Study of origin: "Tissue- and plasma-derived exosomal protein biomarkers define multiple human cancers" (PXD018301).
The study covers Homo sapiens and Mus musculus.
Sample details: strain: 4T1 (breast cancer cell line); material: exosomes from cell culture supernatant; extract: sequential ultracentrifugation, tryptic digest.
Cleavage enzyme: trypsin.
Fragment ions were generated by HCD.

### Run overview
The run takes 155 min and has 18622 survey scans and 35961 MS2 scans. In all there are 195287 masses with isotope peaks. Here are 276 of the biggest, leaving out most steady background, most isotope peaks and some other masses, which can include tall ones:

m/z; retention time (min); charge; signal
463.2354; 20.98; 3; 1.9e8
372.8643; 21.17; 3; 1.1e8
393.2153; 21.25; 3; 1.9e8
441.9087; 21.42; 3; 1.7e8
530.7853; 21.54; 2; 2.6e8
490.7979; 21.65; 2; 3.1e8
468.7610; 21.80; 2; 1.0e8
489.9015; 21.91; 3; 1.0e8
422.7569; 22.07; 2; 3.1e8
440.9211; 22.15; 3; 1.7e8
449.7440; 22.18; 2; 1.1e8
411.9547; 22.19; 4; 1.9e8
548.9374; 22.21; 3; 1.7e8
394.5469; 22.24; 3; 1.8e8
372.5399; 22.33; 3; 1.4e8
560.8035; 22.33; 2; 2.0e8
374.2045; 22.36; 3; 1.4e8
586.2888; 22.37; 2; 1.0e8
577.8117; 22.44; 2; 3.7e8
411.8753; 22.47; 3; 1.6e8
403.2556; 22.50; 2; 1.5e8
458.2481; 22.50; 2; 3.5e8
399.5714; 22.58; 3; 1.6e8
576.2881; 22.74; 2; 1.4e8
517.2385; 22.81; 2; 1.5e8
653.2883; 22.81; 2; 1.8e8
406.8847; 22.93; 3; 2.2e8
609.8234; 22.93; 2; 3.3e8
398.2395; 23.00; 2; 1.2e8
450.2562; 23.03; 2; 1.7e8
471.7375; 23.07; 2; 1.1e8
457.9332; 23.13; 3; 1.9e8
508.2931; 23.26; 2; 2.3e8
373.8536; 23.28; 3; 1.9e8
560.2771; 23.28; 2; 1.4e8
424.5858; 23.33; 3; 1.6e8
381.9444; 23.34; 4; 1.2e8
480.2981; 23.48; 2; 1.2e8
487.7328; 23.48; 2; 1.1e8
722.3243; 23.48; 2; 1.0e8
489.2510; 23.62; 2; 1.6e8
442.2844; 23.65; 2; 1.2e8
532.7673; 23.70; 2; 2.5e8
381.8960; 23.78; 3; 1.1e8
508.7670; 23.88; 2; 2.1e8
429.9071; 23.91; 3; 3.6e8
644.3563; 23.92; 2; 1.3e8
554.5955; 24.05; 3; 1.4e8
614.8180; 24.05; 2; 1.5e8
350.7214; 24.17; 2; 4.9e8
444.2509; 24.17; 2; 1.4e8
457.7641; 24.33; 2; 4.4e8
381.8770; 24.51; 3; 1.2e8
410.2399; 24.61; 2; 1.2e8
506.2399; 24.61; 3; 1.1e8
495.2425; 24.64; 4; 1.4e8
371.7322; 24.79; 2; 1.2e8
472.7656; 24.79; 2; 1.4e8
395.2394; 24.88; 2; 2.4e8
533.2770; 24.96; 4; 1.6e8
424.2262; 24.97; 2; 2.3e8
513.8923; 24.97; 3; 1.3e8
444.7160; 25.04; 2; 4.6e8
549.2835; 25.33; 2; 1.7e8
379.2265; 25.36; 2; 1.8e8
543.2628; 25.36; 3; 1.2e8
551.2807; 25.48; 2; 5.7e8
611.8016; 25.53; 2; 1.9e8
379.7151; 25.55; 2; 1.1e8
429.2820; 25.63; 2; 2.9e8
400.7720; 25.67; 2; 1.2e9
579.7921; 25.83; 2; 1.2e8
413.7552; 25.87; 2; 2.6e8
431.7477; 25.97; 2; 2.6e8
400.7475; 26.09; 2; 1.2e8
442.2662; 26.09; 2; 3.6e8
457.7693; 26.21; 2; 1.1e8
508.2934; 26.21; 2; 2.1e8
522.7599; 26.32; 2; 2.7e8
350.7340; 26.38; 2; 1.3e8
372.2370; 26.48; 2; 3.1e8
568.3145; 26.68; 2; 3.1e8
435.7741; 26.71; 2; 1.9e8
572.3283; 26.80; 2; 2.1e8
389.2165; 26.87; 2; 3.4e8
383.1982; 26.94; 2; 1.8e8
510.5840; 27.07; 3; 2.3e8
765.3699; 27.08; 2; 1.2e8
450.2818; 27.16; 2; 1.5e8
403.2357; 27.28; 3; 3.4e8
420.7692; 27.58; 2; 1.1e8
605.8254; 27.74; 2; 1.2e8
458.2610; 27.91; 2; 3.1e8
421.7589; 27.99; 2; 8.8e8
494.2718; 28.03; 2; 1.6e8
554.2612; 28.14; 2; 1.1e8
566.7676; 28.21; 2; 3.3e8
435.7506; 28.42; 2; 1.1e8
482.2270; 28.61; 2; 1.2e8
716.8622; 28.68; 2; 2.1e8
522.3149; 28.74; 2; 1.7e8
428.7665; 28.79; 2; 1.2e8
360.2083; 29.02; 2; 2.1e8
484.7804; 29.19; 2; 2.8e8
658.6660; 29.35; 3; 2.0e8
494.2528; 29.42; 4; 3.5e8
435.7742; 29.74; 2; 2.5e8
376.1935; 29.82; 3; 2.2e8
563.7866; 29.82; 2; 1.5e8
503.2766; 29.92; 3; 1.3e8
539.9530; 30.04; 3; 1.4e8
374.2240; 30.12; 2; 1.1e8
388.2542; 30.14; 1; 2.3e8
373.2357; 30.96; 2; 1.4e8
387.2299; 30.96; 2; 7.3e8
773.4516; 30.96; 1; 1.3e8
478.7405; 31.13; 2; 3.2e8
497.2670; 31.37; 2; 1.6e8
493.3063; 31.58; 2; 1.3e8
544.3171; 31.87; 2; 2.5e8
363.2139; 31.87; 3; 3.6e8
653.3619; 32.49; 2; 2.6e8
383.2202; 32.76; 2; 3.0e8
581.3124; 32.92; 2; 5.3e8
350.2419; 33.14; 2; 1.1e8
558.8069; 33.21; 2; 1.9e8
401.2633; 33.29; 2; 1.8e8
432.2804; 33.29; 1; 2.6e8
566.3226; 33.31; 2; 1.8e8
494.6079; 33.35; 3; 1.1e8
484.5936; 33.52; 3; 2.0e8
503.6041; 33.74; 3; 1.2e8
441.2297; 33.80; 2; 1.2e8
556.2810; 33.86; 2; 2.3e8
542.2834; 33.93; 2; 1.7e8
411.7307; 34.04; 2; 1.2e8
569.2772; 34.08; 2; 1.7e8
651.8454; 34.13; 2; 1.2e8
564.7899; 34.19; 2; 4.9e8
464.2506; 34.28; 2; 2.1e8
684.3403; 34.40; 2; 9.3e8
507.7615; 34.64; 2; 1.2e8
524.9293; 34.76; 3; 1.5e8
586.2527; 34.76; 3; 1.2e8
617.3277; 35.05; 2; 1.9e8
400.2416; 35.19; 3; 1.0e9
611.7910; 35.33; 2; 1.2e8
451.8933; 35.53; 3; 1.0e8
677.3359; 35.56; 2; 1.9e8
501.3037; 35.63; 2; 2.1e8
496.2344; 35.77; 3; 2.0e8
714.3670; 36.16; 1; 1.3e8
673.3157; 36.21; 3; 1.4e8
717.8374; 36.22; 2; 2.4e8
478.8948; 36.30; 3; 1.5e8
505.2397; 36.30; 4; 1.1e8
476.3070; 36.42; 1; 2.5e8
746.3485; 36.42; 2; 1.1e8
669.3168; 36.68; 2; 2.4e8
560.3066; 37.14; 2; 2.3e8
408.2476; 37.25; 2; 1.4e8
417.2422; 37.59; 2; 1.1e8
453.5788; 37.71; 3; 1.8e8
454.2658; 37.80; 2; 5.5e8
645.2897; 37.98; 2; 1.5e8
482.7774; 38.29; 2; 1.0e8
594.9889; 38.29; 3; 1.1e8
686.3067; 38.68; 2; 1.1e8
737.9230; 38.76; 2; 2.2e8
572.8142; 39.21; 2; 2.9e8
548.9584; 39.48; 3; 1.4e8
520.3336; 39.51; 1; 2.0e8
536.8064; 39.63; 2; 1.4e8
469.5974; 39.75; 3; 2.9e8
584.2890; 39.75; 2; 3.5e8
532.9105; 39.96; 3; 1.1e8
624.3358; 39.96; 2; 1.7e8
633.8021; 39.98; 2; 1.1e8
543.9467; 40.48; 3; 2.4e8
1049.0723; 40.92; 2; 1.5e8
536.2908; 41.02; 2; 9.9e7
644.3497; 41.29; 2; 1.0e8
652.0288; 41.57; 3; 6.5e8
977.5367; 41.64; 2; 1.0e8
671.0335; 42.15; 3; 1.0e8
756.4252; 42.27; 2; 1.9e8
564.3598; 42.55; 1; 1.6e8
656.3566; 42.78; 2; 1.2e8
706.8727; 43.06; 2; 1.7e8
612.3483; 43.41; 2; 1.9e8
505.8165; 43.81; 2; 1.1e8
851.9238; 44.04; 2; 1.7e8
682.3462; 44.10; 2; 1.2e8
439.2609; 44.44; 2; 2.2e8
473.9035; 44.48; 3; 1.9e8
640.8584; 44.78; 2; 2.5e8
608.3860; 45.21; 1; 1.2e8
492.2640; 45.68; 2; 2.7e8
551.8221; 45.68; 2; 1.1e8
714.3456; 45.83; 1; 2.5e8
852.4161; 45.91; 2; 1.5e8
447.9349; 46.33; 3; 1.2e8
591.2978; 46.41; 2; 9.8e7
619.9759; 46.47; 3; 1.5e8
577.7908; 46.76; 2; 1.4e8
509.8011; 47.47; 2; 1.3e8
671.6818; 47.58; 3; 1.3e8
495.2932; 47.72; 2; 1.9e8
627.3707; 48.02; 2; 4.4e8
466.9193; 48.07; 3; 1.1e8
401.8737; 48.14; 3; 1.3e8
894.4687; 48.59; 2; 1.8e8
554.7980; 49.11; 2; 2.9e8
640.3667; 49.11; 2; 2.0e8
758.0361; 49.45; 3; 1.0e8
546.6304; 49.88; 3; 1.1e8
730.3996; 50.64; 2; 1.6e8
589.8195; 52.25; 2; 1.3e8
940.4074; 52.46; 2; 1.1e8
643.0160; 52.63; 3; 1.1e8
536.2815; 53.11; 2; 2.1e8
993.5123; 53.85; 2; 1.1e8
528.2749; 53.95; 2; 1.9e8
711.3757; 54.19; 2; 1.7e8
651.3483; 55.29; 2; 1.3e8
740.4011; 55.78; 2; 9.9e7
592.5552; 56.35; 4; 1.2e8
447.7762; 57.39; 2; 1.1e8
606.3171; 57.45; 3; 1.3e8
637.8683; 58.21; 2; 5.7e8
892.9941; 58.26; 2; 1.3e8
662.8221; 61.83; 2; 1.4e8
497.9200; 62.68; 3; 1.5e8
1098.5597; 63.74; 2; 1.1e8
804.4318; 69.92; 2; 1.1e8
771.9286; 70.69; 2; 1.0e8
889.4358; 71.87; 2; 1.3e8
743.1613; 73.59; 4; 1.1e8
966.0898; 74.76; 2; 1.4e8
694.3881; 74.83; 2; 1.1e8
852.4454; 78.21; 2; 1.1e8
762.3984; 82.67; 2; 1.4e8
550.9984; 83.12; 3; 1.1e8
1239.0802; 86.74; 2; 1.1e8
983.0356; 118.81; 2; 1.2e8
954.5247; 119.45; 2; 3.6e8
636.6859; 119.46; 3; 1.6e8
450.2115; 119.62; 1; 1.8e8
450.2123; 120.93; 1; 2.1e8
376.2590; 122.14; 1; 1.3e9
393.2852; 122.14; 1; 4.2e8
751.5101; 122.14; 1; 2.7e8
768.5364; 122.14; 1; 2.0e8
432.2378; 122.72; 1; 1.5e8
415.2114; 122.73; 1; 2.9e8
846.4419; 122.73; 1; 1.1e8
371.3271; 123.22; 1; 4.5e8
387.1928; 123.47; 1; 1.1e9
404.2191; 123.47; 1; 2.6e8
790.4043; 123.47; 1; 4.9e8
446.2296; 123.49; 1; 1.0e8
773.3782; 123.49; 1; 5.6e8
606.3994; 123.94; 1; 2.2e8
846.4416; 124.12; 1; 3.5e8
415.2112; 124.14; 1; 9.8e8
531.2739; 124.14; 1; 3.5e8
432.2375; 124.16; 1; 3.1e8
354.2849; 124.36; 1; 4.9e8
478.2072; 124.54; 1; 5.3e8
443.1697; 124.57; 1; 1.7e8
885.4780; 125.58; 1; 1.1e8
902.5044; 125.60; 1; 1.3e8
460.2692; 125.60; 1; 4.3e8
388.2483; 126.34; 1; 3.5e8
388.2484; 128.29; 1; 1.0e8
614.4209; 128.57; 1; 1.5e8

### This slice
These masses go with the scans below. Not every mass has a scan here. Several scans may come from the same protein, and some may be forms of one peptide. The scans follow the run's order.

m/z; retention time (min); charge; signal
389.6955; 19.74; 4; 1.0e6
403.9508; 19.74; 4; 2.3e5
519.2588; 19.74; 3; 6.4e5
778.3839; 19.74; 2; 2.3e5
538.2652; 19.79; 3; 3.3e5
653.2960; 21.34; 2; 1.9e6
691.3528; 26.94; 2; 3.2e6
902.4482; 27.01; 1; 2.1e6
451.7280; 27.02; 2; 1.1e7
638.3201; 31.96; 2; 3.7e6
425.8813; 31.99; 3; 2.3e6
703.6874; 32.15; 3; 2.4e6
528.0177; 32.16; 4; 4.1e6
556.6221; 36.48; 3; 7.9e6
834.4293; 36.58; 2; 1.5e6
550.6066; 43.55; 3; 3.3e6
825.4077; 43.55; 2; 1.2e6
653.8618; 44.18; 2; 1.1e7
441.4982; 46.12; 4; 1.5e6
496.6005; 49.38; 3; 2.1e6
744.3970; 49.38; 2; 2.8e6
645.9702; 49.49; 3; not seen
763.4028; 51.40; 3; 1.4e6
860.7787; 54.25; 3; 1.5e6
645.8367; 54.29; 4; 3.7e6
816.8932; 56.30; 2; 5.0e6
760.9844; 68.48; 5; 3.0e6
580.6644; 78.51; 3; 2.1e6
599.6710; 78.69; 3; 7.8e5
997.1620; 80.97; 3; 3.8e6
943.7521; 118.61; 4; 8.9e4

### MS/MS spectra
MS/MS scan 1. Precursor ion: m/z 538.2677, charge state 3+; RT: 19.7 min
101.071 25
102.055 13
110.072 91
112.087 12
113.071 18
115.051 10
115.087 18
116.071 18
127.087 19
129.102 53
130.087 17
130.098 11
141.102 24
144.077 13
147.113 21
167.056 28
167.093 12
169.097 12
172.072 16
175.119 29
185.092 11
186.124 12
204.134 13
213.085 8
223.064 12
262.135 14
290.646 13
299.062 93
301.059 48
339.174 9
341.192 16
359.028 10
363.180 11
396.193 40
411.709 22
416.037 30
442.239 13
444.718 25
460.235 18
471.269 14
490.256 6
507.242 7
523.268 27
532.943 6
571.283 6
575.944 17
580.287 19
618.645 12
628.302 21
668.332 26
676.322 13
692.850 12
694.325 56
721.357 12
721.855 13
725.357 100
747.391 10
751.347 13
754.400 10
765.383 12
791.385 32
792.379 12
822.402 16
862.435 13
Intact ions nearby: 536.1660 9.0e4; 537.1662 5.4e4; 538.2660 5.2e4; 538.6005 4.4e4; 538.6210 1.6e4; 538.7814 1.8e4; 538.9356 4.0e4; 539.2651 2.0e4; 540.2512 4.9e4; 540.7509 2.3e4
Top hit: GGGPGPRDPPPGETH(cam)K
Certainty: 0.75
Could also be: something unlisted (0.25)
From: Ras-related protein R-Ras (Rras, P10833), if the peptide is right
Matched peaks: 102.055 is immonium E, 110.072 is immonium H, 112.087 is immonium R-NH3, 115.051 is b2, 129.102 is y1-H2O, 130.087 is y1-NH3, 144.077 is a3, 147.113 is y1, 172.072 is b3, 185.092 is internal-DP-CO, 213.085 is internal-DP, 341.192 is y2, 363.180 is y6^2+, 396.193 is b9^2+, 411.709 is y7^2+, 442.239 is y3, 444.718 is b10^2+, 460.235 is y8^2+, 571.283 is y4, 628.302 is y5, 694.325 is b8, 721.357 is y13^2+, 721.855 is y13^2+ isotope, 725.357 is y6, 791.385 is b9, 822.402 is y7

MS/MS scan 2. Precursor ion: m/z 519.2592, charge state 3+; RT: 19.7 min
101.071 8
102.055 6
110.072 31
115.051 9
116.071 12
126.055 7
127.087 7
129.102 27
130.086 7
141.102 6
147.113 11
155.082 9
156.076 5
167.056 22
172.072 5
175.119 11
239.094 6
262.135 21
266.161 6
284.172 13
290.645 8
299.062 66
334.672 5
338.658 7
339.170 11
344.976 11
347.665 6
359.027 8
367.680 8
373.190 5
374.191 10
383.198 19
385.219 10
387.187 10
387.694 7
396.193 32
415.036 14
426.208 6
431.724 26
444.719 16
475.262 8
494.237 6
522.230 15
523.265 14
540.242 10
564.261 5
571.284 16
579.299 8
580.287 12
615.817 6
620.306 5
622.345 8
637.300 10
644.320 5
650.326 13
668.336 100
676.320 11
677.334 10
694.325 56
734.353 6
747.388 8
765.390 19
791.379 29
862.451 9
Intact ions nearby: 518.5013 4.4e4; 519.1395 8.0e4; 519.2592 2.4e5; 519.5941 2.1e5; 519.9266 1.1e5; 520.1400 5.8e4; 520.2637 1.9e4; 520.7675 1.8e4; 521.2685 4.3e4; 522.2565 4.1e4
Top hit: GGGPGPRDPPPGETHK
Certainty: 0.99
From: Ras-related protein R-Ras (Rras, P10833)
Matched peaks: 102.055 is immonium E, 110.072 is immonium H, 115.051 is b2, 127.087 is internal-GP-CO, 129.102 is y1-H2O, 130.086 is y1-NH3, 147.113 is y1, 155.082 is internal-GP, 172.072 is b3, 266.161 is y2-H2O, 284.172 is y2, 334.672 is y6^2+, 338.658 is b8-H2O^2+, 347.665 is b8^2+, 374.191 is y7-H2O^2+, 383.198 is y7^2+, 385.219 is y3, 387.187 is b9-H2O^2+, 396.193 is b9^2+, 426.208 is internal-GPRD, 431.724 is y8^2+, 444.719 is b10^2+, 522.230 is internal-PGETH, 523.265 is internal-PGPRD, 571.284 is y5, 579.299 is b7, 615.817 is y11^2+, 644.320 is y12^2+, 650.326 is y6-H2O, 668.336 is y6, 676.320 is b8-H2O, 694.325 is b8, 765.390 is y7, 791.379 is b9

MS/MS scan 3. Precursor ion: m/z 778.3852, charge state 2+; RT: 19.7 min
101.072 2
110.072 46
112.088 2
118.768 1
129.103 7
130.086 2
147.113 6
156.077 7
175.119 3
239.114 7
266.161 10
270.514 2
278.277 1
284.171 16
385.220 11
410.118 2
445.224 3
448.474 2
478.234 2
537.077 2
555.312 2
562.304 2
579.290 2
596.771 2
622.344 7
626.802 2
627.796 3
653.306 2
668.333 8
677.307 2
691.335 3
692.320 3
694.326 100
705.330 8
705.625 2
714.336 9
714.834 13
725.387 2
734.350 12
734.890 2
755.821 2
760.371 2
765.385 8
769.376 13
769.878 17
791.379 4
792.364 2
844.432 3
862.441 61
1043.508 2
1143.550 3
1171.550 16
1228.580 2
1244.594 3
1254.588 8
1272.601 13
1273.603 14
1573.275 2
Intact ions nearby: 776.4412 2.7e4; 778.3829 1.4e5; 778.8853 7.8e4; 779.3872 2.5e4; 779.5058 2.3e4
Same neutral mass as scan 2, at another charge and at about the same time. Shared peaks include scan 2's b8, b9, y1, y2, y3, y6 and y7.
Top hit: GGGPGPRDPPPGETHK
Certainty: 0.90
From: Ras-related protein R-Ras (Rras, P10833)
Matched peaks: 110.072 is immonium H, 112.088 is immonium R-NH3, 129.103 is y1-H2O, 130.086 is y1-NH3, 147.113 is y1, 239.114 is internal-TH, 266.161 is y2-H2O, 284.171 is y2, 385.220 is y3, 627.796 is b14-H2O^2+, 668.333 is y6, 677.307 is b8-NH3, 694.326 is b8, 705.330 is b15^2+, 765.385 is y7, 769.376 is precursor-H2O^2+, 769.878 is precursor-NH3^2+, 791.379 is b9, 844.432 is y8-H2O, 862.441 is y8, 1143.550 is a13, 1171.550 is b13, 1244.594 is a14, 1254.588 is b14-H2O, 1272.601 is b14, 1273.603 is b14 isotope

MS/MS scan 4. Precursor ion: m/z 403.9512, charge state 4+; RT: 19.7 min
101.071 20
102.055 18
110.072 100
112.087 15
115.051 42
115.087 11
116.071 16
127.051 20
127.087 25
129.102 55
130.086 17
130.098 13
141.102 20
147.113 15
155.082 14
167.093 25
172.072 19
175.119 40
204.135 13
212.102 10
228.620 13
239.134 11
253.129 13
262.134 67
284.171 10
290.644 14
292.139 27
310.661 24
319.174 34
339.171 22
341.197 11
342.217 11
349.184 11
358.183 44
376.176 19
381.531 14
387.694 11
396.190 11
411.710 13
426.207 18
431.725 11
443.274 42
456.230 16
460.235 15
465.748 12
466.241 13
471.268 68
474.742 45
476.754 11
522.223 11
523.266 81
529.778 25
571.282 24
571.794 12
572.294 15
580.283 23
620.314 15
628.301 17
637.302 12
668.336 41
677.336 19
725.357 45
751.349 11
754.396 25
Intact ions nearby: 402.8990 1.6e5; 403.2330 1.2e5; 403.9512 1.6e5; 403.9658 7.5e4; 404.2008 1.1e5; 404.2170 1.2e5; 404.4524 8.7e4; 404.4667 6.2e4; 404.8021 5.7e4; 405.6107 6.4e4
Top hit: GGGPGPRDPPPGE(cam)THK
Certainty: 0.35
Could also be: GGGPGPRDPPPGETH(cam)K (0.30); something unlisted (0.35)
Same sequence; the site is what is uncertain.
From: Ras-related protein R-Ras (Rras, P10833), if the peptide is right
Matched peaks (best match): 110.072 is immonium H, 112.087 is immonium R-NH3, 115.051 is b2, 129.102 is y1-H2O, 130.086 is y1-NH3, 147.113 is y1, 172.072 is b3, 212.102 is internal-GGP, 284.171 is y2, 349.184 is internal-PPPG, 396.190 is b9^2+, 411.710 is y7^2+, 426.207 is internal-GPRD, 460.235 is y8^2+, 466.241 is internal-PRDP, 571.282 is y4, 620.314 is internal-PGPRDP, 628.301 is y5, 725.357 is y6

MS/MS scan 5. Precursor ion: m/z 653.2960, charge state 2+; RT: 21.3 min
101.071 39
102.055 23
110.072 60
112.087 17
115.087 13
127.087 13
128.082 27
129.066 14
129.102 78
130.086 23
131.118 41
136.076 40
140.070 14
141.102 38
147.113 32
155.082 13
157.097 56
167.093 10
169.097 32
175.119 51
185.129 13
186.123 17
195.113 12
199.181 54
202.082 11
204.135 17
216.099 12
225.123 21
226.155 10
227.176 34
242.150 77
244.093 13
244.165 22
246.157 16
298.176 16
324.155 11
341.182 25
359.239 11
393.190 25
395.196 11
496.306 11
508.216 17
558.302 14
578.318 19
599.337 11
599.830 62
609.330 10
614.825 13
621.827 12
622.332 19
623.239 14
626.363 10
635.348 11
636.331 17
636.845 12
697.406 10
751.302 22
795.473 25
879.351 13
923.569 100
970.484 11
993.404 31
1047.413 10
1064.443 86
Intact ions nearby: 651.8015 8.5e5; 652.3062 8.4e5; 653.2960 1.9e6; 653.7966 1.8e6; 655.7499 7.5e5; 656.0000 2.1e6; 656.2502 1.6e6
Top hit: IQANQQDDSMR
Certainty: 0.99
From: Lipolysis-stimulated lipoprotein receptor (Lsr, Q99KG5)
Matched peaks: 101.071 is immonium Q, 112.087 is immonium R-NH3, 175.119 is y1, 225.123 is b2-NH3, 242.150 is b2, 393.190 is y3, 508.216 is y4, 623.239 is y5, 751.302 is y6, 879.351 is y7, 993.404 is y8, 1047.413 is y9-NH3, 1064.443 is y9

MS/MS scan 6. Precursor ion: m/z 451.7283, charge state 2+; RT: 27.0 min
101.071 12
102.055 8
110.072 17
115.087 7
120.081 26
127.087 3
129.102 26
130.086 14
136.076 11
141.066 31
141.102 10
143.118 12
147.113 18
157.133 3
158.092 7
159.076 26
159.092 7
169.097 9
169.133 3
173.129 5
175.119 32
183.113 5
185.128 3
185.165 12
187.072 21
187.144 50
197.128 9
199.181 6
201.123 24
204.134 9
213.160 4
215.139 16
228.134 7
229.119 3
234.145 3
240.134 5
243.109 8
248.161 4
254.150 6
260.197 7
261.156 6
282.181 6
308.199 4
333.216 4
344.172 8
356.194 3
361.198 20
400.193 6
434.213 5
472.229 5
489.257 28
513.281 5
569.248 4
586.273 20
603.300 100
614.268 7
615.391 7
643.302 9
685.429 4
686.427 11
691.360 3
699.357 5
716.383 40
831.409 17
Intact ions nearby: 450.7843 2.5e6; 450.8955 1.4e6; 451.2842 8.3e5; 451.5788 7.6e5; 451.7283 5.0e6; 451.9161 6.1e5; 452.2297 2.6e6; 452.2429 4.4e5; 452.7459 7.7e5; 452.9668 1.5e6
Top hit: ADINQWR
Certainty: 0.99
From: 5'-nucleotidase (Nt5e, Q61503)
Matched peaks: 101.071 is immonium Q, 158.092 is y1-NH3, 159.076 is a2, 159.092 is immonium W, 175.119 is y1, 187.072 is b2, 201.123 is internal-DI-CO, 228.134 is internal-IN, 229.119 is internal-DI, 243.109 is internal-NQ, 344.172 is y2-NH3, 356.194 is internal-INQ, 361.198 is y2, 472.229 is y3-NH3, 489.257 is y3, 586.273 is y4-NH3, 603.300 is y4, 699.357 is y5-NH3, 716.383 is y5, 831.409 is y6

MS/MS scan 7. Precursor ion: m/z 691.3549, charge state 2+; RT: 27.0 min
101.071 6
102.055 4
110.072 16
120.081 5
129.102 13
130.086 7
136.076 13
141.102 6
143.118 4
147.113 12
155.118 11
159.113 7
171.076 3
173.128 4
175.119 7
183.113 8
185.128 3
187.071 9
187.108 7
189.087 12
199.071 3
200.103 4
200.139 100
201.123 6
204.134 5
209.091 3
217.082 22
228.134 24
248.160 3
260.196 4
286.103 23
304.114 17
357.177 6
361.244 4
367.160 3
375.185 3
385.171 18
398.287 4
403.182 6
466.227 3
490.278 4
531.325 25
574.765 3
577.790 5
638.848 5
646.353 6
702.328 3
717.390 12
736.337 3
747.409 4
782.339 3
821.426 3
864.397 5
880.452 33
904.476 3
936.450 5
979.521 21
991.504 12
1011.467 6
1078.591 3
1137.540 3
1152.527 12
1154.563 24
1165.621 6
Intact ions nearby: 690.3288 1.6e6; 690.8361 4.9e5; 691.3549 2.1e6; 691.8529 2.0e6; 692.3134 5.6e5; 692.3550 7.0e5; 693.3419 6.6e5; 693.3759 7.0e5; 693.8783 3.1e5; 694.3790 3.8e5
Top hit: SESVVYADIRKD
Certainty: 0.99
From: Myelin protein zero-like protein 1 (Mpzl1, Q3TEW6)
Matched peaks: 102.055 is immonium E, 136.076 is immonium Y, 189.087 is a2, 199.071 is b2-H2O, 217.082 is b2, 286.103 is b3-H2O, 304.114 is b3, 375.185 is a4, 385.171 is b4-H2O, 398.287 is internal-IRK, 403.182 is b4, 531.325 is y4, 646.353 is y5, 717.390 is y6, 880.452 is y7, 979.521 is y8, 1078.591 is y9, 1165.621 is y10

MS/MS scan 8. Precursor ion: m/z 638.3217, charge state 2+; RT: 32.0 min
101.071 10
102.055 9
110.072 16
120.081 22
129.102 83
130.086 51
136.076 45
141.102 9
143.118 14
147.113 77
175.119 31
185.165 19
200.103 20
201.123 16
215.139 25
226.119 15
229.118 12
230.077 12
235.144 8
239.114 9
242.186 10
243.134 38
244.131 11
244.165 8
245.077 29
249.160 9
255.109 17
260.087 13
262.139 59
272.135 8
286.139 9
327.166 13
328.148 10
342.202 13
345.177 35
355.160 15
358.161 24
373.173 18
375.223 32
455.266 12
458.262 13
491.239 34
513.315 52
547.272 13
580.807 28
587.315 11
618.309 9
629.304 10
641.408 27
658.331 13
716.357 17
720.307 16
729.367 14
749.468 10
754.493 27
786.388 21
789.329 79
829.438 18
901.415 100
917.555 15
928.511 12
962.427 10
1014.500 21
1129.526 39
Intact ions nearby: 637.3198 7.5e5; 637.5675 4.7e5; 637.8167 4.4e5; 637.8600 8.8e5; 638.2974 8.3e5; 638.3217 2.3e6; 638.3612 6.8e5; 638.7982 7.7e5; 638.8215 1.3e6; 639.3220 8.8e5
Top hit: DRVTWAGDLDK
Certainty: 0.90
Could also be: DRISWAGDLDK (0.10)
Another sequence also explains some of the peaks.
From: Myelin protein zero-like protein 1 (Mpzl1, Q3TEW6)
Matched peaks (best match): 129.102 is y1-H2O, 130.086 is y1-NH3, 147.113 is y1, 244.131 is y2-H2O, 255.109 is b2-NH3, 262.139 is y2, 272.135 is b2, 286.139 is internal-GDL, 375.223 is y3, 547.272 is y5, 580.807 is y10^2+, 618.309 is y6, 658.331 is b5, 729.367 is b6, 786.388 is b7, 901.415 is b8, 1014.500 is b9, 1129.526 is b10

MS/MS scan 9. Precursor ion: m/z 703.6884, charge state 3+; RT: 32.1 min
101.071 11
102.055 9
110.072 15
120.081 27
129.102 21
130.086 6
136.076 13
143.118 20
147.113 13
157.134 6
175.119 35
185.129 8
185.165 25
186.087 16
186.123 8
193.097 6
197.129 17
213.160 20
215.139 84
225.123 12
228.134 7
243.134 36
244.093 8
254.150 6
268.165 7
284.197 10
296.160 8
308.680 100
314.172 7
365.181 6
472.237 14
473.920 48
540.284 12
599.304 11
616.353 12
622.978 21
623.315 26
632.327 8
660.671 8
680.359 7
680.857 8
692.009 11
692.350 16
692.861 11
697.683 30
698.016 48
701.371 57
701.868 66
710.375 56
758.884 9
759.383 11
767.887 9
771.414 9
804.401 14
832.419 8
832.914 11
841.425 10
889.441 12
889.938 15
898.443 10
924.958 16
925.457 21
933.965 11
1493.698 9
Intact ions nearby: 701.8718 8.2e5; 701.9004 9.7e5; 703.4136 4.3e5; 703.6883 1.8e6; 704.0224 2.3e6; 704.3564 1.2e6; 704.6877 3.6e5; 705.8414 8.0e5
Top hit: ELANFDPSRPGPPN(deam)GRVER
Certainty: 0.90
From: Lipolysis-stimulated lipoprotein receptor (Lsr, Q99KG5)
Matched peaks: 102.055 is a1, 120.081 is immonium F, 157.134 is internal-LA-CO, 175.119 is y1, 185.129 is internal-LA, 186.087 is internal-AN, 215.139 is a2, 225.123 is b2-H2O, 243.134 is b2, 296.160 is b3-H2O, 308.680 is y5^2+, 314.172 is b3, 540.284 is y10^2+, 616.353 is y5, 622.978 is y17^3+, 623.315 is y17^3+ isotope, 660.671 is y18^3+, 697.683 is precursor-H2O^3+, 698.016 is precursor-NH3^3+, 701.371 is y13-H2O^2+, 701.868 is y13-NH3^2+, 710.375 is y13^2+, 758.884 is y14-H2O^2+, 759.383 is y14-NH3^2+, 767.887 is y14^2+, 832.419 is y15-H2O^2+, 832.914 is y15-NH3^2+, 841.425 is y15^2+, 889.441 is y16-H2O^2+, 889.938 is y16-NH3^2+, 898.443 is y16^2+, 924.958 is y17-H2O^2+, 925.457 is y17-NH3^2+, 933.965 is y17^2+, 1493.698 is b14

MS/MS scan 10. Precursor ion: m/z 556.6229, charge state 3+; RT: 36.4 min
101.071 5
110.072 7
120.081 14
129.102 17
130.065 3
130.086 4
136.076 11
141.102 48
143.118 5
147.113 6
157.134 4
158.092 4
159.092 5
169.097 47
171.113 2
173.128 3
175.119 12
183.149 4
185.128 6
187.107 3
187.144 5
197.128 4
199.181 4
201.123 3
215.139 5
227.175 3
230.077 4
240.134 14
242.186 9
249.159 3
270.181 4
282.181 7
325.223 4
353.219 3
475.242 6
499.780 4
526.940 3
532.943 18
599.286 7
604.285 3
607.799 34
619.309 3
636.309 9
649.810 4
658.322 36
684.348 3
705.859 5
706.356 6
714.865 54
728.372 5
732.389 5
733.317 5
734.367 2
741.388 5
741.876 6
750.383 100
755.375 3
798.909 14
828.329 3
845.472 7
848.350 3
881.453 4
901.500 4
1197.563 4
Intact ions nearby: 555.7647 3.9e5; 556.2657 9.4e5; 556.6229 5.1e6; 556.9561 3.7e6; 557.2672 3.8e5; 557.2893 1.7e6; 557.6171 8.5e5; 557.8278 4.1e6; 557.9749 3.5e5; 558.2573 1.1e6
Top hit: APALTPIRDEEWNR
Certainty: 0.99
From: Lipolysis-stimulated lipoprotein receptor (Lsr, Q99KG5)
Matched peaks: 141.102 is a2, 157.134 is internal-AL-CO, 158.092 is y1-NH3, 159.092 is immonium W, 169.097 is b2, 175.119 is y1, 185.128 is internal-AL, 187.144 is internal-LT-CO, 197.128 is internal-LT-H2O, 215.139 is internal-LT, 240.134 is b3, 282.181 is internal-PAL, 325.223 is a4, 353.219 is b4, 475.242 is y3, 532.943 is y13^3+, 599.286 is y9-NH3^2+, 604.285 is y4, 607.799 is y9^2+, 649.810 is y10-NH3^2+, 658.322 is y10^2+, 705.859 is y11-H2O^2+, 706.356 is y11-NH3^2+, 714.865 is y11^2+, 741.876 is y12-NH3^2+, 750.383 is y12^2+, 798.909 is y13^2+, 848.350 is y6, 1197.563 is y9-NH3

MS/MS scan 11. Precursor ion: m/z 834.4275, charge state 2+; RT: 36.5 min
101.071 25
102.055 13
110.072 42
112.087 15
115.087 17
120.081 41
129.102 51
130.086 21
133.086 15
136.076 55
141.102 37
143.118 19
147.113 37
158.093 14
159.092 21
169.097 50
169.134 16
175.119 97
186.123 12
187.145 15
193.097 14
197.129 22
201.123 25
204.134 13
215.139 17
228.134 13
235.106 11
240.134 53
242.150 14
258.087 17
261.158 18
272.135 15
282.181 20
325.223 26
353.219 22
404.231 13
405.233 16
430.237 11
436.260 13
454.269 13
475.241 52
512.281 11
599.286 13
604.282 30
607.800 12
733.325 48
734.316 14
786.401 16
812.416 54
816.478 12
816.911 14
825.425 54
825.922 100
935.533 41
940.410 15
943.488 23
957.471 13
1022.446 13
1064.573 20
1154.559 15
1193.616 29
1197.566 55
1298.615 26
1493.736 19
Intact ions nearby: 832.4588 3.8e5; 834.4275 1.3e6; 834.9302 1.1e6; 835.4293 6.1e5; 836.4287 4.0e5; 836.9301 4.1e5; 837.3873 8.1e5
Same neutral mass as scan 10, at another charge and at about the same time. The peaks in common include scan 10's b2, b3, b4, y1, y3, y4 and y9^2+.
Top hit: APALTPIRDEEWNR
Certainty: 0.99
From: Lipolysis-stimulated lipoprotein receptor (Lsr, Q99KG5)
Matched peaks: 102.055 is immonium E, 112.087 is immonium R-NH3, 141.102 is a2, 158.093 is y1-NH3, 159.092 is immonium W, 169.097 is b2, 175.119 is y1, 187.145 is internal-LT-CO, 197.129 is internal-LT-H2O, 215.139 is internal-LT, 240.134 is b3, 272.135 is y2-NH3, 282.181 is internal-PAL, 325.223 is a4, 353.219 is b4, 436.260 is b5-H2O, 454.269 is b5, 475.241 is y3, 599.286 is y9-NH3^2+, 604.282 is y4, 607.800 is y9^2+, 733.325 is y5, 825.425 is precursor-H2O^2+, 825.922 is precursor-NH3^2+, 935.533 is b9, 1064.573 is b10, 1193.616 is b11, 1197.566 is y9-NH3, 1298.615 is y10-NH3, 1493.736 is b13

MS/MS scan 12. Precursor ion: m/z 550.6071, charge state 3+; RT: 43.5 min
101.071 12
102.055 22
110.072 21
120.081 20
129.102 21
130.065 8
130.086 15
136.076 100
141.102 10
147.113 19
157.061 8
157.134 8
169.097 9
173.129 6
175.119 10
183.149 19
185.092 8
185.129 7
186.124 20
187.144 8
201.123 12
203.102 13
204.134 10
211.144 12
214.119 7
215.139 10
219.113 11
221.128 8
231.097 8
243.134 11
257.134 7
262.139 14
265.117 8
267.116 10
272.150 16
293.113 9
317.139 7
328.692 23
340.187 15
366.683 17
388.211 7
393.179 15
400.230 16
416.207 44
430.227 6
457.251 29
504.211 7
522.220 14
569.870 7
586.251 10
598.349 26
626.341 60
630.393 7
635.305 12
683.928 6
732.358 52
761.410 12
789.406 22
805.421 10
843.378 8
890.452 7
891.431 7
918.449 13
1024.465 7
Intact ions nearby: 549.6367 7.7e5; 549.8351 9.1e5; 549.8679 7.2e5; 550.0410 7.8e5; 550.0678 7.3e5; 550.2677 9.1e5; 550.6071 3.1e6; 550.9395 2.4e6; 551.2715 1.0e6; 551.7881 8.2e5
Top hit: C(cam)RVPIYEPLEMDK
Certainty: 0.99
From: 5'-nucleotidase (Nt5e, Q61503)
Matched peaks: 102.055 is immonium E, 129.102 is y1-H2O, 130.086 is y1-NH3, 136.076 is immonium Y, 147.113 is y1, 183.149 is internal-PI-CO, 211.144 is internal-PI, 215.139 is internal-LE-CO, 243.134 is internal-LE, 257.134 is b4^2+, 262.139 is y2, 265.117 is internal-YE-CO, 293.113 is internal-YE, 317.139 is b2, 340.187 is internal-EPL, 366.683 is y6^2+, 388.211 is a3, 393.179 is y3, 416.207 is b3, 504.211 is y4-H2O, 522.220 is y4, 586.251 is internal-PLEMD, 598.349 is a5, 626.341 is b5, 635.305 is y5, 732.358 is y6, 761.410 is a6, 789.406 is b6, 890.452 is a7, 918.449 is b7, 1024.465 is y8

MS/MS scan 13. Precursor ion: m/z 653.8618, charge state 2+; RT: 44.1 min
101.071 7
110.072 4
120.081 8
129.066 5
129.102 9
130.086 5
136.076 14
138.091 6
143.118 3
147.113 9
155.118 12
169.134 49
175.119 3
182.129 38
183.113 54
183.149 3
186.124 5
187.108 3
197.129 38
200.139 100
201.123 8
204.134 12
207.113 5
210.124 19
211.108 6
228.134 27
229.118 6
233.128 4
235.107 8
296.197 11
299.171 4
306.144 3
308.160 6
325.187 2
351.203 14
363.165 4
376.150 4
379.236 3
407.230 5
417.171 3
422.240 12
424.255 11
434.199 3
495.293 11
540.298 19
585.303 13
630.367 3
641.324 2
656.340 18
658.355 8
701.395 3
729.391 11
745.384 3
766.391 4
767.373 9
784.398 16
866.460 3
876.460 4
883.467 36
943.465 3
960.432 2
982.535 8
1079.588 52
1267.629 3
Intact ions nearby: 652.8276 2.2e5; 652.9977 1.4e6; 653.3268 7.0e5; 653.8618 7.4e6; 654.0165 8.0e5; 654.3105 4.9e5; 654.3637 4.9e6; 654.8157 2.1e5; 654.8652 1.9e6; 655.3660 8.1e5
Top hit: QVPVVQAYAFGK
Certainty: 0.99
From: 5'-nucleotidase (Nt5e, Q61503)
Matched peaks: 101.071 is a1, 120.081 is immonium F, 129.102 is y1-H2O, 130.086 is y1-NH3, 136.076 is immonium Y, 147.113 is y1, 169.134 is internal-VP-CO, 186.124 is y2-H2O, 187.108 is y2-NH3, 197.129 is internal-VP, 200.139 is a2, 204.134 is y2, 207.113 is internal-AY-CO, 210.124 is b2-H2O, 211.108 is b2-NH3, 228.134 is b2, 235.107 is internal-AY, 296.197 is internal-VPV, 299.171 is internal-VQA, 306.144 is internal-AYA, 308.160 is b3-NH3, 325.187 is b3, 351.203 is y3, 363.165 is internal-QAY, 407.230 is b4-NH3, 422.240 is y4, 424.255 is b4, 495.293 is internal-PVVQA, 540.298 is y10^2+, 585.303 is y5, 656.340 is y6, 658.355 is internal-PVVQAY, 767.373 is y7-NH3, 784.398 is y7, 883.467 is y8, 982.535 is y9, 1079.588 is y10

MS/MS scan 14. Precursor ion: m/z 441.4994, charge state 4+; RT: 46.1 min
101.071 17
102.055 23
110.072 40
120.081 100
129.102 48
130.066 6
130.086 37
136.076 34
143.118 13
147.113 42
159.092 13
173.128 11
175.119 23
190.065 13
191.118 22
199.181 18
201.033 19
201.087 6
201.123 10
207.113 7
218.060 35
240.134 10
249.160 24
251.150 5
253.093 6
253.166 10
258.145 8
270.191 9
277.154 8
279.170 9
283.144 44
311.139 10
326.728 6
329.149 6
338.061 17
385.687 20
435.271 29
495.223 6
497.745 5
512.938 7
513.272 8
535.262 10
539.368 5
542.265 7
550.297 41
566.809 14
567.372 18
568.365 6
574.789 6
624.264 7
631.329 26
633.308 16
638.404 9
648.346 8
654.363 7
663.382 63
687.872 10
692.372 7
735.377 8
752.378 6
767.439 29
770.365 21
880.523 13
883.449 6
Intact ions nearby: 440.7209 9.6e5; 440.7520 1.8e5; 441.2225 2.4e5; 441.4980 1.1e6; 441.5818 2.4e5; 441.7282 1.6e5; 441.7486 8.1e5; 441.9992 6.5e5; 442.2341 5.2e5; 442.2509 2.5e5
Top hit: LLRPSLAELHDELEK
Certainty: 0.99
From: Solute carrier family 12 member 2 (Slc12a2, P55012)
Matched peaks: 102.055 is immonium E, 110.072 is immonium H, 129.102 is y1-H2O, 130.066 is y2-NH3^2+, 130.086 is y1-NH3, 147.113 is y1, 199.181 is a2, 258.145 is y2-H2O, 385.687 is y6^2+, 497.745 is y8-H2O^2+, 512.938 is y13^3+, 513.272 is y13^3+ isotope, 542.265 is y9^2+, 633.308 is y5, 687.872 is b12^2+, 770.365 is y6, 880.523 is b8, 883.449 is y7

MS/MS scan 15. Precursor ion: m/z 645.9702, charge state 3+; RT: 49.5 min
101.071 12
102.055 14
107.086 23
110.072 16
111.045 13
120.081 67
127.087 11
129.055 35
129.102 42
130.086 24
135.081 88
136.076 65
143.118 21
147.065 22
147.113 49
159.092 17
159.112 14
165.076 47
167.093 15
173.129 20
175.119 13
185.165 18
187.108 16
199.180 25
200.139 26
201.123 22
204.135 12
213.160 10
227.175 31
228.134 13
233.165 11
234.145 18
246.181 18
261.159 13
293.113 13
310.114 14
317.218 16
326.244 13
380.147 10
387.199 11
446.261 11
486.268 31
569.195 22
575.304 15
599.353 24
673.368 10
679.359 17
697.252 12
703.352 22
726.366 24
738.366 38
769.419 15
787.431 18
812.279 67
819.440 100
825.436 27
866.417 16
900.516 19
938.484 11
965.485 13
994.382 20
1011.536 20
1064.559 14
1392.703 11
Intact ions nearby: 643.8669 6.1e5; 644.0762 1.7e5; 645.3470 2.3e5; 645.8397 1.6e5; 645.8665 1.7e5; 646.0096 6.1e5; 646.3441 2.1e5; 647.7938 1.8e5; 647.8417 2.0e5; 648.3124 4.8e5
Top hit: (cam)-HDSGDQDISVVSEYISK
Certainty: 0.55
Could also be: H(cam)DSGDQDISVVSEYISK (0.10); HD(cam)SGDQDISVVSEYISK (0.05); something unlisted (0.30)
Same sequence; the site is what is uncertain.
From: 5'-nucleotidase (Nt5e, Q61503), if the peptide is right
Matched peaks (best match): 101.071 is immonium Q, 102.055 is immonium E, 110.072 is immonium H, 129.102 is y1-H2O, 130.086 is y1-NH3, 136.076 is immonium Y, 147.113 is y1, 167.093 is a1, 234.145 is y2, 310.114 is b2, 380.147 is internal-SEY, 569.195 is b5, 697.252 is b6, 726.366 is y6, 812.279 is b7, 825.436 is y7, 994.382 is b9-H2O, 1011.536 is y9

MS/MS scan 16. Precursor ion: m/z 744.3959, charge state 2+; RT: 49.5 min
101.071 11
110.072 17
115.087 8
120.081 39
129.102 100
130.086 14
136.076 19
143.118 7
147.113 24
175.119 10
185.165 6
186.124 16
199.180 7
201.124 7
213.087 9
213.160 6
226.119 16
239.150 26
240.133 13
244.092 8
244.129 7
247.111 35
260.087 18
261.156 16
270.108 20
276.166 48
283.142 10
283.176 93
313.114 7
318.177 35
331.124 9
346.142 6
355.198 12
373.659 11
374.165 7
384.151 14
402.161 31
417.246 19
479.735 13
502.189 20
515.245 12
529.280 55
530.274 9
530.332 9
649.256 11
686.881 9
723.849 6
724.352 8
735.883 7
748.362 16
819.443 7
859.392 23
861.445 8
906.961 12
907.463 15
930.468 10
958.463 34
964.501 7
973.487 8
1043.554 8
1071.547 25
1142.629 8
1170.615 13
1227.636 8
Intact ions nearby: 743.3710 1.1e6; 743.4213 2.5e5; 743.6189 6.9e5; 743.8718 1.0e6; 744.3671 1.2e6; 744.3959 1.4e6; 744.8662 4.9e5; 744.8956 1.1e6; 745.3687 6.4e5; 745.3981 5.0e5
Top hit: DRDDFPIVLVGNK
Certainty: 0.99
From: Ras-related protein R-Ras (Rras, P10833)
Matched peaks: 120.081 is immonium F, 129.102 is y1-H2O, 130.086 is y1-NH3, 147.113 is y1, 244.129 is y2-NH3, 261.156 is y2, 318.177 is y3, 373.659 is b6^2+, 417.246 is y4, 479.735 is b8^2+, 502.189 is b4, 530.332 is y5, 649.256 is b5, 686.881 is y12^2+, 735.883 is precursor-NH3^2+, 859.392 is b7, 930.468 is a8, 958.463 is b8, 1043.554 is a9, 1071.547 is b9, 1170.615 is b10, 1227.636 is b11

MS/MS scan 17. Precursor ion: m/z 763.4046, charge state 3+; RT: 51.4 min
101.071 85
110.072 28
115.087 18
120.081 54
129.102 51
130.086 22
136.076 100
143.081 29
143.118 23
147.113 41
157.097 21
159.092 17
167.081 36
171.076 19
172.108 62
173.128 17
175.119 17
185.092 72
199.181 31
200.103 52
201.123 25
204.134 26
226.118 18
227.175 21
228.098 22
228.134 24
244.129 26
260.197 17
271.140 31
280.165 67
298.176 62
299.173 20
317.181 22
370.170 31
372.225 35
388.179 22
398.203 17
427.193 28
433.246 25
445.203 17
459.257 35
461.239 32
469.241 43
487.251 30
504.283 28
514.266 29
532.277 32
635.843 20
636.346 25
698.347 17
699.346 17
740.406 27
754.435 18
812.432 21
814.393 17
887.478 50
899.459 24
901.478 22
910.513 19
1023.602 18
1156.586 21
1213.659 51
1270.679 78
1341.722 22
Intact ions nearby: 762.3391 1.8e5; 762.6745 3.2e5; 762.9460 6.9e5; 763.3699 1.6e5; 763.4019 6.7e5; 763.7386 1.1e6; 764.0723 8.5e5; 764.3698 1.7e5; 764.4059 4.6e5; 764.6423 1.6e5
Top hit: unassigned

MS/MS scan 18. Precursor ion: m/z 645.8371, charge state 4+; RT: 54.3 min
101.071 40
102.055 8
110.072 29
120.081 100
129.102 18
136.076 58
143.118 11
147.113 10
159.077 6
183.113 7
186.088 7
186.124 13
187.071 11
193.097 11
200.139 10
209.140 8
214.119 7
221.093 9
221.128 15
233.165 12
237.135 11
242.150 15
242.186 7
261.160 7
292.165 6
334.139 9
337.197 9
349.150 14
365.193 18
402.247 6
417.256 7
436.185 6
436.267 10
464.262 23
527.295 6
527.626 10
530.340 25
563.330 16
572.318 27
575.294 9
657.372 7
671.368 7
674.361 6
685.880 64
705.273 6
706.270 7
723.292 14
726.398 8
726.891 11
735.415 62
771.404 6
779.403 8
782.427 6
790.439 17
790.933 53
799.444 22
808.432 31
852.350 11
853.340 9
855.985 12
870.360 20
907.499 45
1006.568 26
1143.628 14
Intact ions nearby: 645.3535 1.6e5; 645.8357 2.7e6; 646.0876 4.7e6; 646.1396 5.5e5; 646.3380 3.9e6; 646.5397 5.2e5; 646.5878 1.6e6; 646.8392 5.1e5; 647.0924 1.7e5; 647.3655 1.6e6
Top hit: YGQSTGEFLQVGGIHVVYDINRK
Certainty: 0.99
From: 5'-nucleotidase (Nt5e, Q61503)
Matched peaks: 101.071 is immonium Q, 102.055 is immonium E, 110.072 is immonium H, 120.081 is immonium F, 129.102 is y1-H2O, 136.076 is immonium Y, 147.113 is y1, 159.077 is internal-TG, 186.088 is internal-GQ, 187.071 is internal-GE, 193.097 is a2, 209.140 is internal-HV-CO, 214.119 is internal-VGG, 221.093 is b2, 233.165 is internal-FL-CO, 237.135 is internal-HV, 242.150 is internal-LQ, 261.160 is internal-FL, 334.139 is internal-GEF, 349.150 is b3, 365.193 is internal-GGIH, 417.256 is y3, 436.185 is b4, 530.340 is y4, 572.318 is y9^2+, 657.372 is y11^2+, 685.880 is y12^2+, 706.270 is b7-NH3, 723.292 is b7, 735.415 is y13^2+, 790.439 is y14-H2O^2+, 790.933 is y14-NH3^2+, 799.444 is y14^2+, 808.432 is y6, 852.350 is b8-H2O, 853.340 is b8-NH3, 855.985 is y15^2+, 870.360 is b8, 907.499 is y7, 1006.568 is y8, 1143.628 is y9

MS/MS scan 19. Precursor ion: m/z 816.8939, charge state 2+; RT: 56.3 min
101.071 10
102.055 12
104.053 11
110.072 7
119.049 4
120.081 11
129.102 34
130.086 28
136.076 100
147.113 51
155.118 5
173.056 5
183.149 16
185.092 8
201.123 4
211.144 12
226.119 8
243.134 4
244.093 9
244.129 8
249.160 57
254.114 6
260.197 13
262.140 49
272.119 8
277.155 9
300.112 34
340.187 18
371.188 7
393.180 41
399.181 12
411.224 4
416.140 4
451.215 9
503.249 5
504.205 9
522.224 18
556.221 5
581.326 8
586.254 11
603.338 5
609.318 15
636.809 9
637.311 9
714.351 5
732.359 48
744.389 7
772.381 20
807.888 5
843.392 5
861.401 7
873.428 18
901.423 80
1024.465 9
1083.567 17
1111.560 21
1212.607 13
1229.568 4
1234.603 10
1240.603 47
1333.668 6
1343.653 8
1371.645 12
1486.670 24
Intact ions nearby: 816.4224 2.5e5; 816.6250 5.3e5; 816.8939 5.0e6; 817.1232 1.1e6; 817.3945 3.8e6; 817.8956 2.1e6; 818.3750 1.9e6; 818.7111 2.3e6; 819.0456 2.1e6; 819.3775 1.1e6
Against scan 12, the neutral mass is about 17.03 Da lighter. Shared peaks include that scan's y1, y2, y3, y4, y6 and y8. Shifted by that mass: that scan's b2 to 300.112, b3 to 399.181, b5 to 609.318, b6 to 772.381, b7 to 901.423.
Top hit: C(pyrocam)RVPIYEPLEMDK
Certainty: 0.75
Could also be: something unlisted (0.25)
From: 5'-nucleotidase (Nt5e, Q61503), if the peptide is right
Matched peaks: 102.055 is immonium E, 104.053 is immonium M, 129.102 is y1-H2O, 130.086 is y1-NH3, 136.076 is immonium Y, 147.113 is y1, 183.149 is internal-PI-CO, 211.144 is internal-PI, 243.134 is internal-LE, 244.129 is y2-H2O, 249.160 is internal-IY-CO, 262.140 is y2, 272.119 is a2, 277.155 is internal-IY, 300.112 is b2, 340.187 is internal-EPL, 371.188 is a3, 393.180 is y3, 399.181 is b3, 451.215 is b7^2+, 503.249 is internal-PIYE, 522.224 is y4, 581.326 is a5, 586.254 is internal-PLEMD, 609.318 is b5, 714.351 is y6-H2O, 732.359 is y6, 744.389 is a6, 772.381 is b6, 807.888 is precursor-H2O^2+, 843.392 is y7-H2O, 861.401 is y7, 873.428 is a7, 901.423 is b7, 1024.465 is y8, 1083.567 is a9, 1111.560 is b9, 1212.607 is a10, 1234.603 is y10, 1240.603 is b10, 1333.668 is y11, 1343.653 is a11, 1371.645 is b11, 1486.670 is b12

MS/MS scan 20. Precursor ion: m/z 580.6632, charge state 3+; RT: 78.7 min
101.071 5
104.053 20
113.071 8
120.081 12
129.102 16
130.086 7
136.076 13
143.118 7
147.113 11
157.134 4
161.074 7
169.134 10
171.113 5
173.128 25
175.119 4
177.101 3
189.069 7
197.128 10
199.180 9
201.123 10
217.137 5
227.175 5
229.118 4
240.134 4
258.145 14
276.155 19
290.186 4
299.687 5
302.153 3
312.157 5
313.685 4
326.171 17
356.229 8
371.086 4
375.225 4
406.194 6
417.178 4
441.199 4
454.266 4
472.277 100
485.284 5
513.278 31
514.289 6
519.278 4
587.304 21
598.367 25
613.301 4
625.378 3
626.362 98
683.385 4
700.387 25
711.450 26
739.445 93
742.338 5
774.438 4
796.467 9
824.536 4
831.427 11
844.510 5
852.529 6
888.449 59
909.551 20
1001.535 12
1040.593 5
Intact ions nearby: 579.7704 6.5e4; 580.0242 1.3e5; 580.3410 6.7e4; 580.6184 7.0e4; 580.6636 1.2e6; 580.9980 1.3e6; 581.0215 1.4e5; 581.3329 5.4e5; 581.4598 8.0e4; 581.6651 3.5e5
Top hit: GRDLAILLGMLDPVEK
Certainty: 0.99
From: Peroxiredoxin-6 (Prdx6, O08709)
Matched peaks: 104.053 is immonium M, 129.102 is y1-H2O, 130.086 is y1-NH3, 143.118 is internal-LG-CO, 147.113 is y1, 161.074 is internal-GM-CO, 169.134 is internal-PV-CO, 171.113 is internal-LG, 189.069 is internal-GM, 197.128 is internal-PV, 199.180 is internal-IL-CO, 201.123 is internal-DL-CO, 227.175 is internal-IL, 229.118 is internal-DL, 258.145 is y2-H2O, 276.155 is y2, 302.153 is internal-LGM, 312.157 is internal-DPV, 313.685 is b6^2+, 326.171 is internal-LDP, 375.225 is y3, 417.178 is internal-GMLD, 441.199 is internal-DPVE, 454.266 is y4-H2O, 472.277 is y4, 485.284 is a5, 513.278 is b5, 587.304 is y5, 598.367 is a6, 626.362 is b6, 683.385 is b13^2+, 700.387 is y6, 711.450 is a7, 739.445 is b7, 824.536 is a8, 831.427 is y7, 852.529 is b8, 888.449 is y8, 909.551 is b9, 1001.535 is y9, 1040.593 is b10

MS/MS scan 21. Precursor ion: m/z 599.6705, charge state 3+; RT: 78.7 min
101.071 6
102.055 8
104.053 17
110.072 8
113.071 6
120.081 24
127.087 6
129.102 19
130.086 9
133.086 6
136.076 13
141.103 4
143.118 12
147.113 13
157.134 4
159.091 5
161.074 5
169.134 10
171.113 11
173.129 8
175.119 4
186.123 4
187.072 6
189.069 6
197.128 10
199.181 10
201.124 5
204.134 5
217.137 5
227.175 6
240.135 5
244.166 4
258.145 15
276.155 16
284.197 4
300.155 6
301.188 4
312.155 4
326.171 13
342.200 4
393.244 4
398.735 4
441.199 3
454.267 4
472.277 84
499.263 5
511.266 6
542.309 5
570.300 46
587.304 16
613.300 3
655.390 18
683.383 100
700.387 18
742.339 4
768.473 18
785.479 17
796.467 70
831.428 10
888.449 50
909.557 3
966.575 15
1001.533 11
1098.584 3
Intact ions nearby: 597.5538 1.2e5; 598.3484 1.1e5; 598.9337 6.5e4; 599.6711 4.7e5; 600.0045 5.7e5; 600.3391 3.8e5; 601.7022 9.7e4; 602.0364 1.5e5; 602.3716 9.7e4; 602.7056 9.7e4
Top hit: (cam)-GRDLAILLGMLDPVEK
Certainty: 0.45
Could also be: GRD(cam)LAILLGMLDPVEK (0.20); something unlisted (0.35)
Same sequence; the site is what is uncertain.
From: Peroxiredoxin-6 (Prdx6, O08709), if the peptide is right
Matched peaks (best match): 102.055 is immonium E, 104.053 is immonium M, 129.102 is y1-H2O, 130.086 is y1-NH3, 143.118 is internal-LG-CO, 147.113 is y1, 161.074 is internal-GM-CO, 169.134 is internal-PV-CO, 171.113 is internal-LG, 189.069 is internal-GM, 197.128 is internal-PV, 199.181 is internal-IL-CO, 227.175 is internal-IL, 258.145 is y2-H2O, 276.155 is y2, 284.197 is internal-LLG, 300.155 is internal-DLA, 312.155 is internal-DPV, 326.171 is internal-LDP, 398.735 is b7^2+, 441.199 is internal-DPVE, 454.267 is y4-H2O, 472.277 is y4, 499.263 is b4, 570.300 is b5, 587.304 is y5, 655.390 is a6, 683.383 is b6, 700.387 is y6, 768.473 is a7, 796.467 is b7, 831.428 is y7, 888.449 is y8, 909.557 is b8, 966.575 is b9, 1001.533 is y9

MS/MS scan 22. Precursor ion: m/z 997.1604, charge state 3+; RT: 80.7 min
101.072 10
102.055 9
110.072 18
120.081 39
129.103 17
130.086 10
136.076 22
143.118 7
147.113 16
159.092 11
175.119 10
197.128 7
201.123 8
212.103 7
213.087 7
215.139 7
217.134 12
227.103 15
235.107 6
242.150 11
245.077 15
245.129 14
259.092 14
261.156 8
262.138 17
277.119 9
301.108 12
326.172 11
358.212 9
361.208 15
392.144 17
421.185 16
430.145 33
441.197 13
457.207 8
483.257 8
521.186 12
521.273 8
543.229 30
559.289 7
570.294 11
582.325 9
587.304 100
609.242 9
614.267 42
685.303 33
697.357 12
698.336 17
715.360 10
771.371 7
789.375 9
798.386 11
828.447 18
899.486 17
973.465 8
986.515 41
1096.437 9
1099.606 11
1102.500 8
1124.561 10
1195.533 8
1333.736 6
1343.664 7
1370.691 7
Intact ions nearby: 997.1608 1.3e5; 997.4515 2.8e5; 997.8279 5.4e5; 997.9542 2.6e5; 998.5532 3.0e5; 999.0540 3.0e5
Top hit: ETPFLSNPGTNLVFEDEISALQPEVDK
Certainty: 0.90
From: 5'-nucleotidase (Nt5e, Q61503)
Matched peaks: 101.072 is immonium Q, 102.055 is a1, 120.081 is immonium F, 129.103 is y1-H2O, 130.086 is y1-NH3, 147.113 is y1, 201.123 is internal-LS, 212.103 is internal-NP, 213.087 is b2-H2O, 217.134 is internal-PF-CO, 227.103 is internal-PE, 242.150 is internal-LQ, 245.077 is internal-ED, 245.129 is internal-PF, 262.138 is y2, 277.119 is internal-FE, 326.172 is internal-PEV, 358.212 is internal-PFL, 361.208 is y3, 392.144 is internal-FED, 441.197 is internal-PEVD, 457.207 is b4-H2O, 483.257 is internal-PGTNL, 521.186 is internal-FEDE, 559.289 is internal-PFLSN, 570.294 is b5-H2O, 582.325 is internal-PGTNLV, 587.304 is y5, 697.357 is y6-H2O, 698.336 is y6-NH3, 715.360 is y6, 771.371 is b7-H2O, 789.375 is b7, 828.447 is y7, 899.486 is y8, 986.515 is y9, 1099.606 is y10, 1343.664 is y12, 1370.691 is b13

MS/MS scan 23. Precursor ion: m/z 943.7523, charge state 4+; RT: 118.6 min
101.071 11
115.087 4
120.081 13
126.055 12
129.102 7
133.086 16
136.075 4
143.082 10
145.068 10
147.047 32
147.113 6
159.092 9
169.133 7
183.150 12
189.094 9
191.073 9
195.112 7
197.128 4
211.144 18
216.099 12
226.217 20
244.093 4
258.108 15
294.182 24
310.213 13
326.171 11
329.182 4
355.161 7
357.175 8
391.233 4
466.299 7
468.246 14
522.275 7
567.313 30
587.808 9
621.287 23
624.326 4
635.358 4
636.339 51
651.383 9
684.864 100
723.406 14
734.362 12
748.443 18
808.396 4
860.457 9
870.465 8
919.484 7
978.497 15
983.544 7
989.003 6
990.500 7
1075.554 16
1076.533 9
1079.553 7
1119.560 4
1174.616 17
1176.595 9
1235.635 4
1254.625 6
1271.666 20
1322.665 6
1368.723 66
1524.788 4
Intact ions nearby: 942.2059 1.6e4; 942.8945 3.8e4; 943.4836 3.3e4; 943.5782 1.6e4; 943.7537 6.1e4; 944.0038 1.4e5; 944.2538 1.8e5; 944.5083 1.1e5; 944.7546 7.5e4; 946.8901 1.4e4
Top hit: AADPLVGVFLWGVAHSINELSQVPPPVMLLPDDFK
Certainty: 0.99
From: Phosphatidylinositol 5-phosphate 4-kinase type-2 gamma (Pip4k2c, Q91XU3)
Matched peaks: 101.071 is immonium Q, 115.087 is a2, 120.081 is immonium F, 129.102 is y1-H2O, 143.082 is b2, 147.113 is y1, 159.092 is immonium W, 169.133 is internal-VP-CO, 183.150 is internal-PL-CO, 195.112 is internal-PP, 197.128 is internal-VP, 211.144 is internal-PL, 216.099 is internal-SQ, 244.093 is internal-NE, 258.108 is b3, 294.182 is y2, 310.213 is internal-PLV, 326.171 is internal-DPL, 329.182 is internal-LSQ, 355.161 is b4, 357.175 is internal-INE, 391.233 is internal-VPPP, 466.299 is internal-PLVGV, 468.246 is b5, 522.275 is internal-PPPVM, 567.313 is b6, 587.808 is y10^2+, 621.287 is y5, 635.358 is internal-PPPVML, 636.339 is y11^2+, 684.864 is y12^2+, 723.406 is b8, 870.465 is b9, 978.497 is y8, 989.003 is b19^2+, 1174.616 is y10, 1271.666 is y11, 1368.723 is y12

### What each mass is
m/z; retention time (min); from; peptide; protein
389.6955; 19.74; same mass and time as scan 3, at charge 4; GGGPGPRDPPPGETHK; Rras
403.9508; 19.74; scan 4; GGGPGPRDPPPGE(cam)THK (only a guess); Rras, if the peptide is right
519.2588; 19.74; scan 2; GGGPGPRDPPPGETHK; Rras
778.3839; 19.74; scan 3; GGGPGPRDPPPGETHK; Rras
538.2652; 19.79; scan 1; GGGPGPRDPPPGETH(cam)K (uncertain); Rras, if the peptide is right
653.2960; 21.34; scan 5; IQANQQDDSMR; Lsr
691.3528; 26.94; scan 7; SESVVYADIRKD; Mpzl1
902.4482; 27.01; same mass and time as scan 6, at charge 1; ADINQWR; Nt5e
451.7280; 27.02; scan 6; ADINQWR; Nt5e
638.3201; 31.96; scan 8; DRVTWAGDLDK; Mpzl1
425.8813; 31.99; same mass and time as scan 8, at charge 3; DRVTWAGDLDK; Mpzl1
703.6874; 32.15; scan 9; ELANFDPSRPGPPN(deam)GRVER; Lsr
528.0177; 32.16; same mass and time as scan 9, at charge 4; ELANFDPSRPGPPN(deam)GRVER; Lsr
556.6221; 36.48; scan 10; APALTPIRDEEWNR; Lsr
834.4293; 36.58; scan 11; APALTPIRDEEWNR; Lsr
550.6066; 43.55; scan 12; C(cam)RVPIYEPLEMDK; Nt5e
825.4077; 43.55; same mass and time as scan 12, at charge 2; C(cam)RVPIYEPLEMDK; Nt5e
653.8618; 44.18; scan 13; QVPVVQAYAFGK; Nt5e
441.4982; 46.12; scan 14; LLRPSLAELHDELEK; Slc12a2
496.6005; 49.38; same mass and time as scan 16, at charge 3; DRDDFPIVLVGNK; Rras
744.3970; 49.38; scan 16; DRDDFPIVLVGNK; Rras
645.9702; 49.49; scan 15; (cam)-HDSGDQDISVVSEYISK (uncertain); Nt5e, if the peptide is right
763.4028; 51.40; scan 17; unassigned; -
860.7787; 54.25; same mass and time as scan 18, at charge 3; YGQSTGEFLQVGGIHVVYDINRK; Nt5e
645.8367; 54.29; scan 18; YGQSTGEFLQVGGIHVVYDINRK; Nt5e
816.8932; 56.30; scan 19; C(pyrocam)RVPIYEPLEMDK (uncertain); Nt5e, if the peptide is right
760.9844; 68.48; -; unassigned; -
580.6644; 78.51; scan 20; GRDLAILLGMLDPVEK; Prdx6
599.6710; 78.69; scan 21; (cam)-GRDLAILLGMLDPVEK (only a guess); Prdx6, if the peptide is right
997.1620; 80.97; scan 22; ETPFLSNPGTNLVFEDEISALQPEVDK; Nt5e
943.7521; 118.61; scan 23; AADPLVGVFLWGVAHSINELSQVPPPVMLLPDDFK; Pip4k2c

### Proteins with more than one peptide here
- Scans 2, 3 and 16: 2 peptides of Ras-related protein R-Ras (Rras, P10833). These scans cover residues 16-31 and 131-143 of its 218 residues. Scans 1 and 4 may belong here too.
- Scans 5, 9, 10 and 11: 3 peptides of Lipolysis-stimulated lipoprotein receptor (Lsr, Q99KG5). These scans cover residues 336-346, 354-372 and 392-405 of its 594 residues.
- Scans 6, 12, 13, 18 and 22: 5 peptides of 5'-nucleotidase (Nt5e, Q61503). These scans cover residues 182-208, 276-287, 324-330, 444-466 and 481-493 of its 576 residues. Scans 15 and 19 may belong here too.
- Scans 7 and 8: 2 peptides of Myelin protein zero-like protein 1 (Mpzl1, Q3TEW6). These scans cover residues 105-115 and 259-270 of its 270 residues.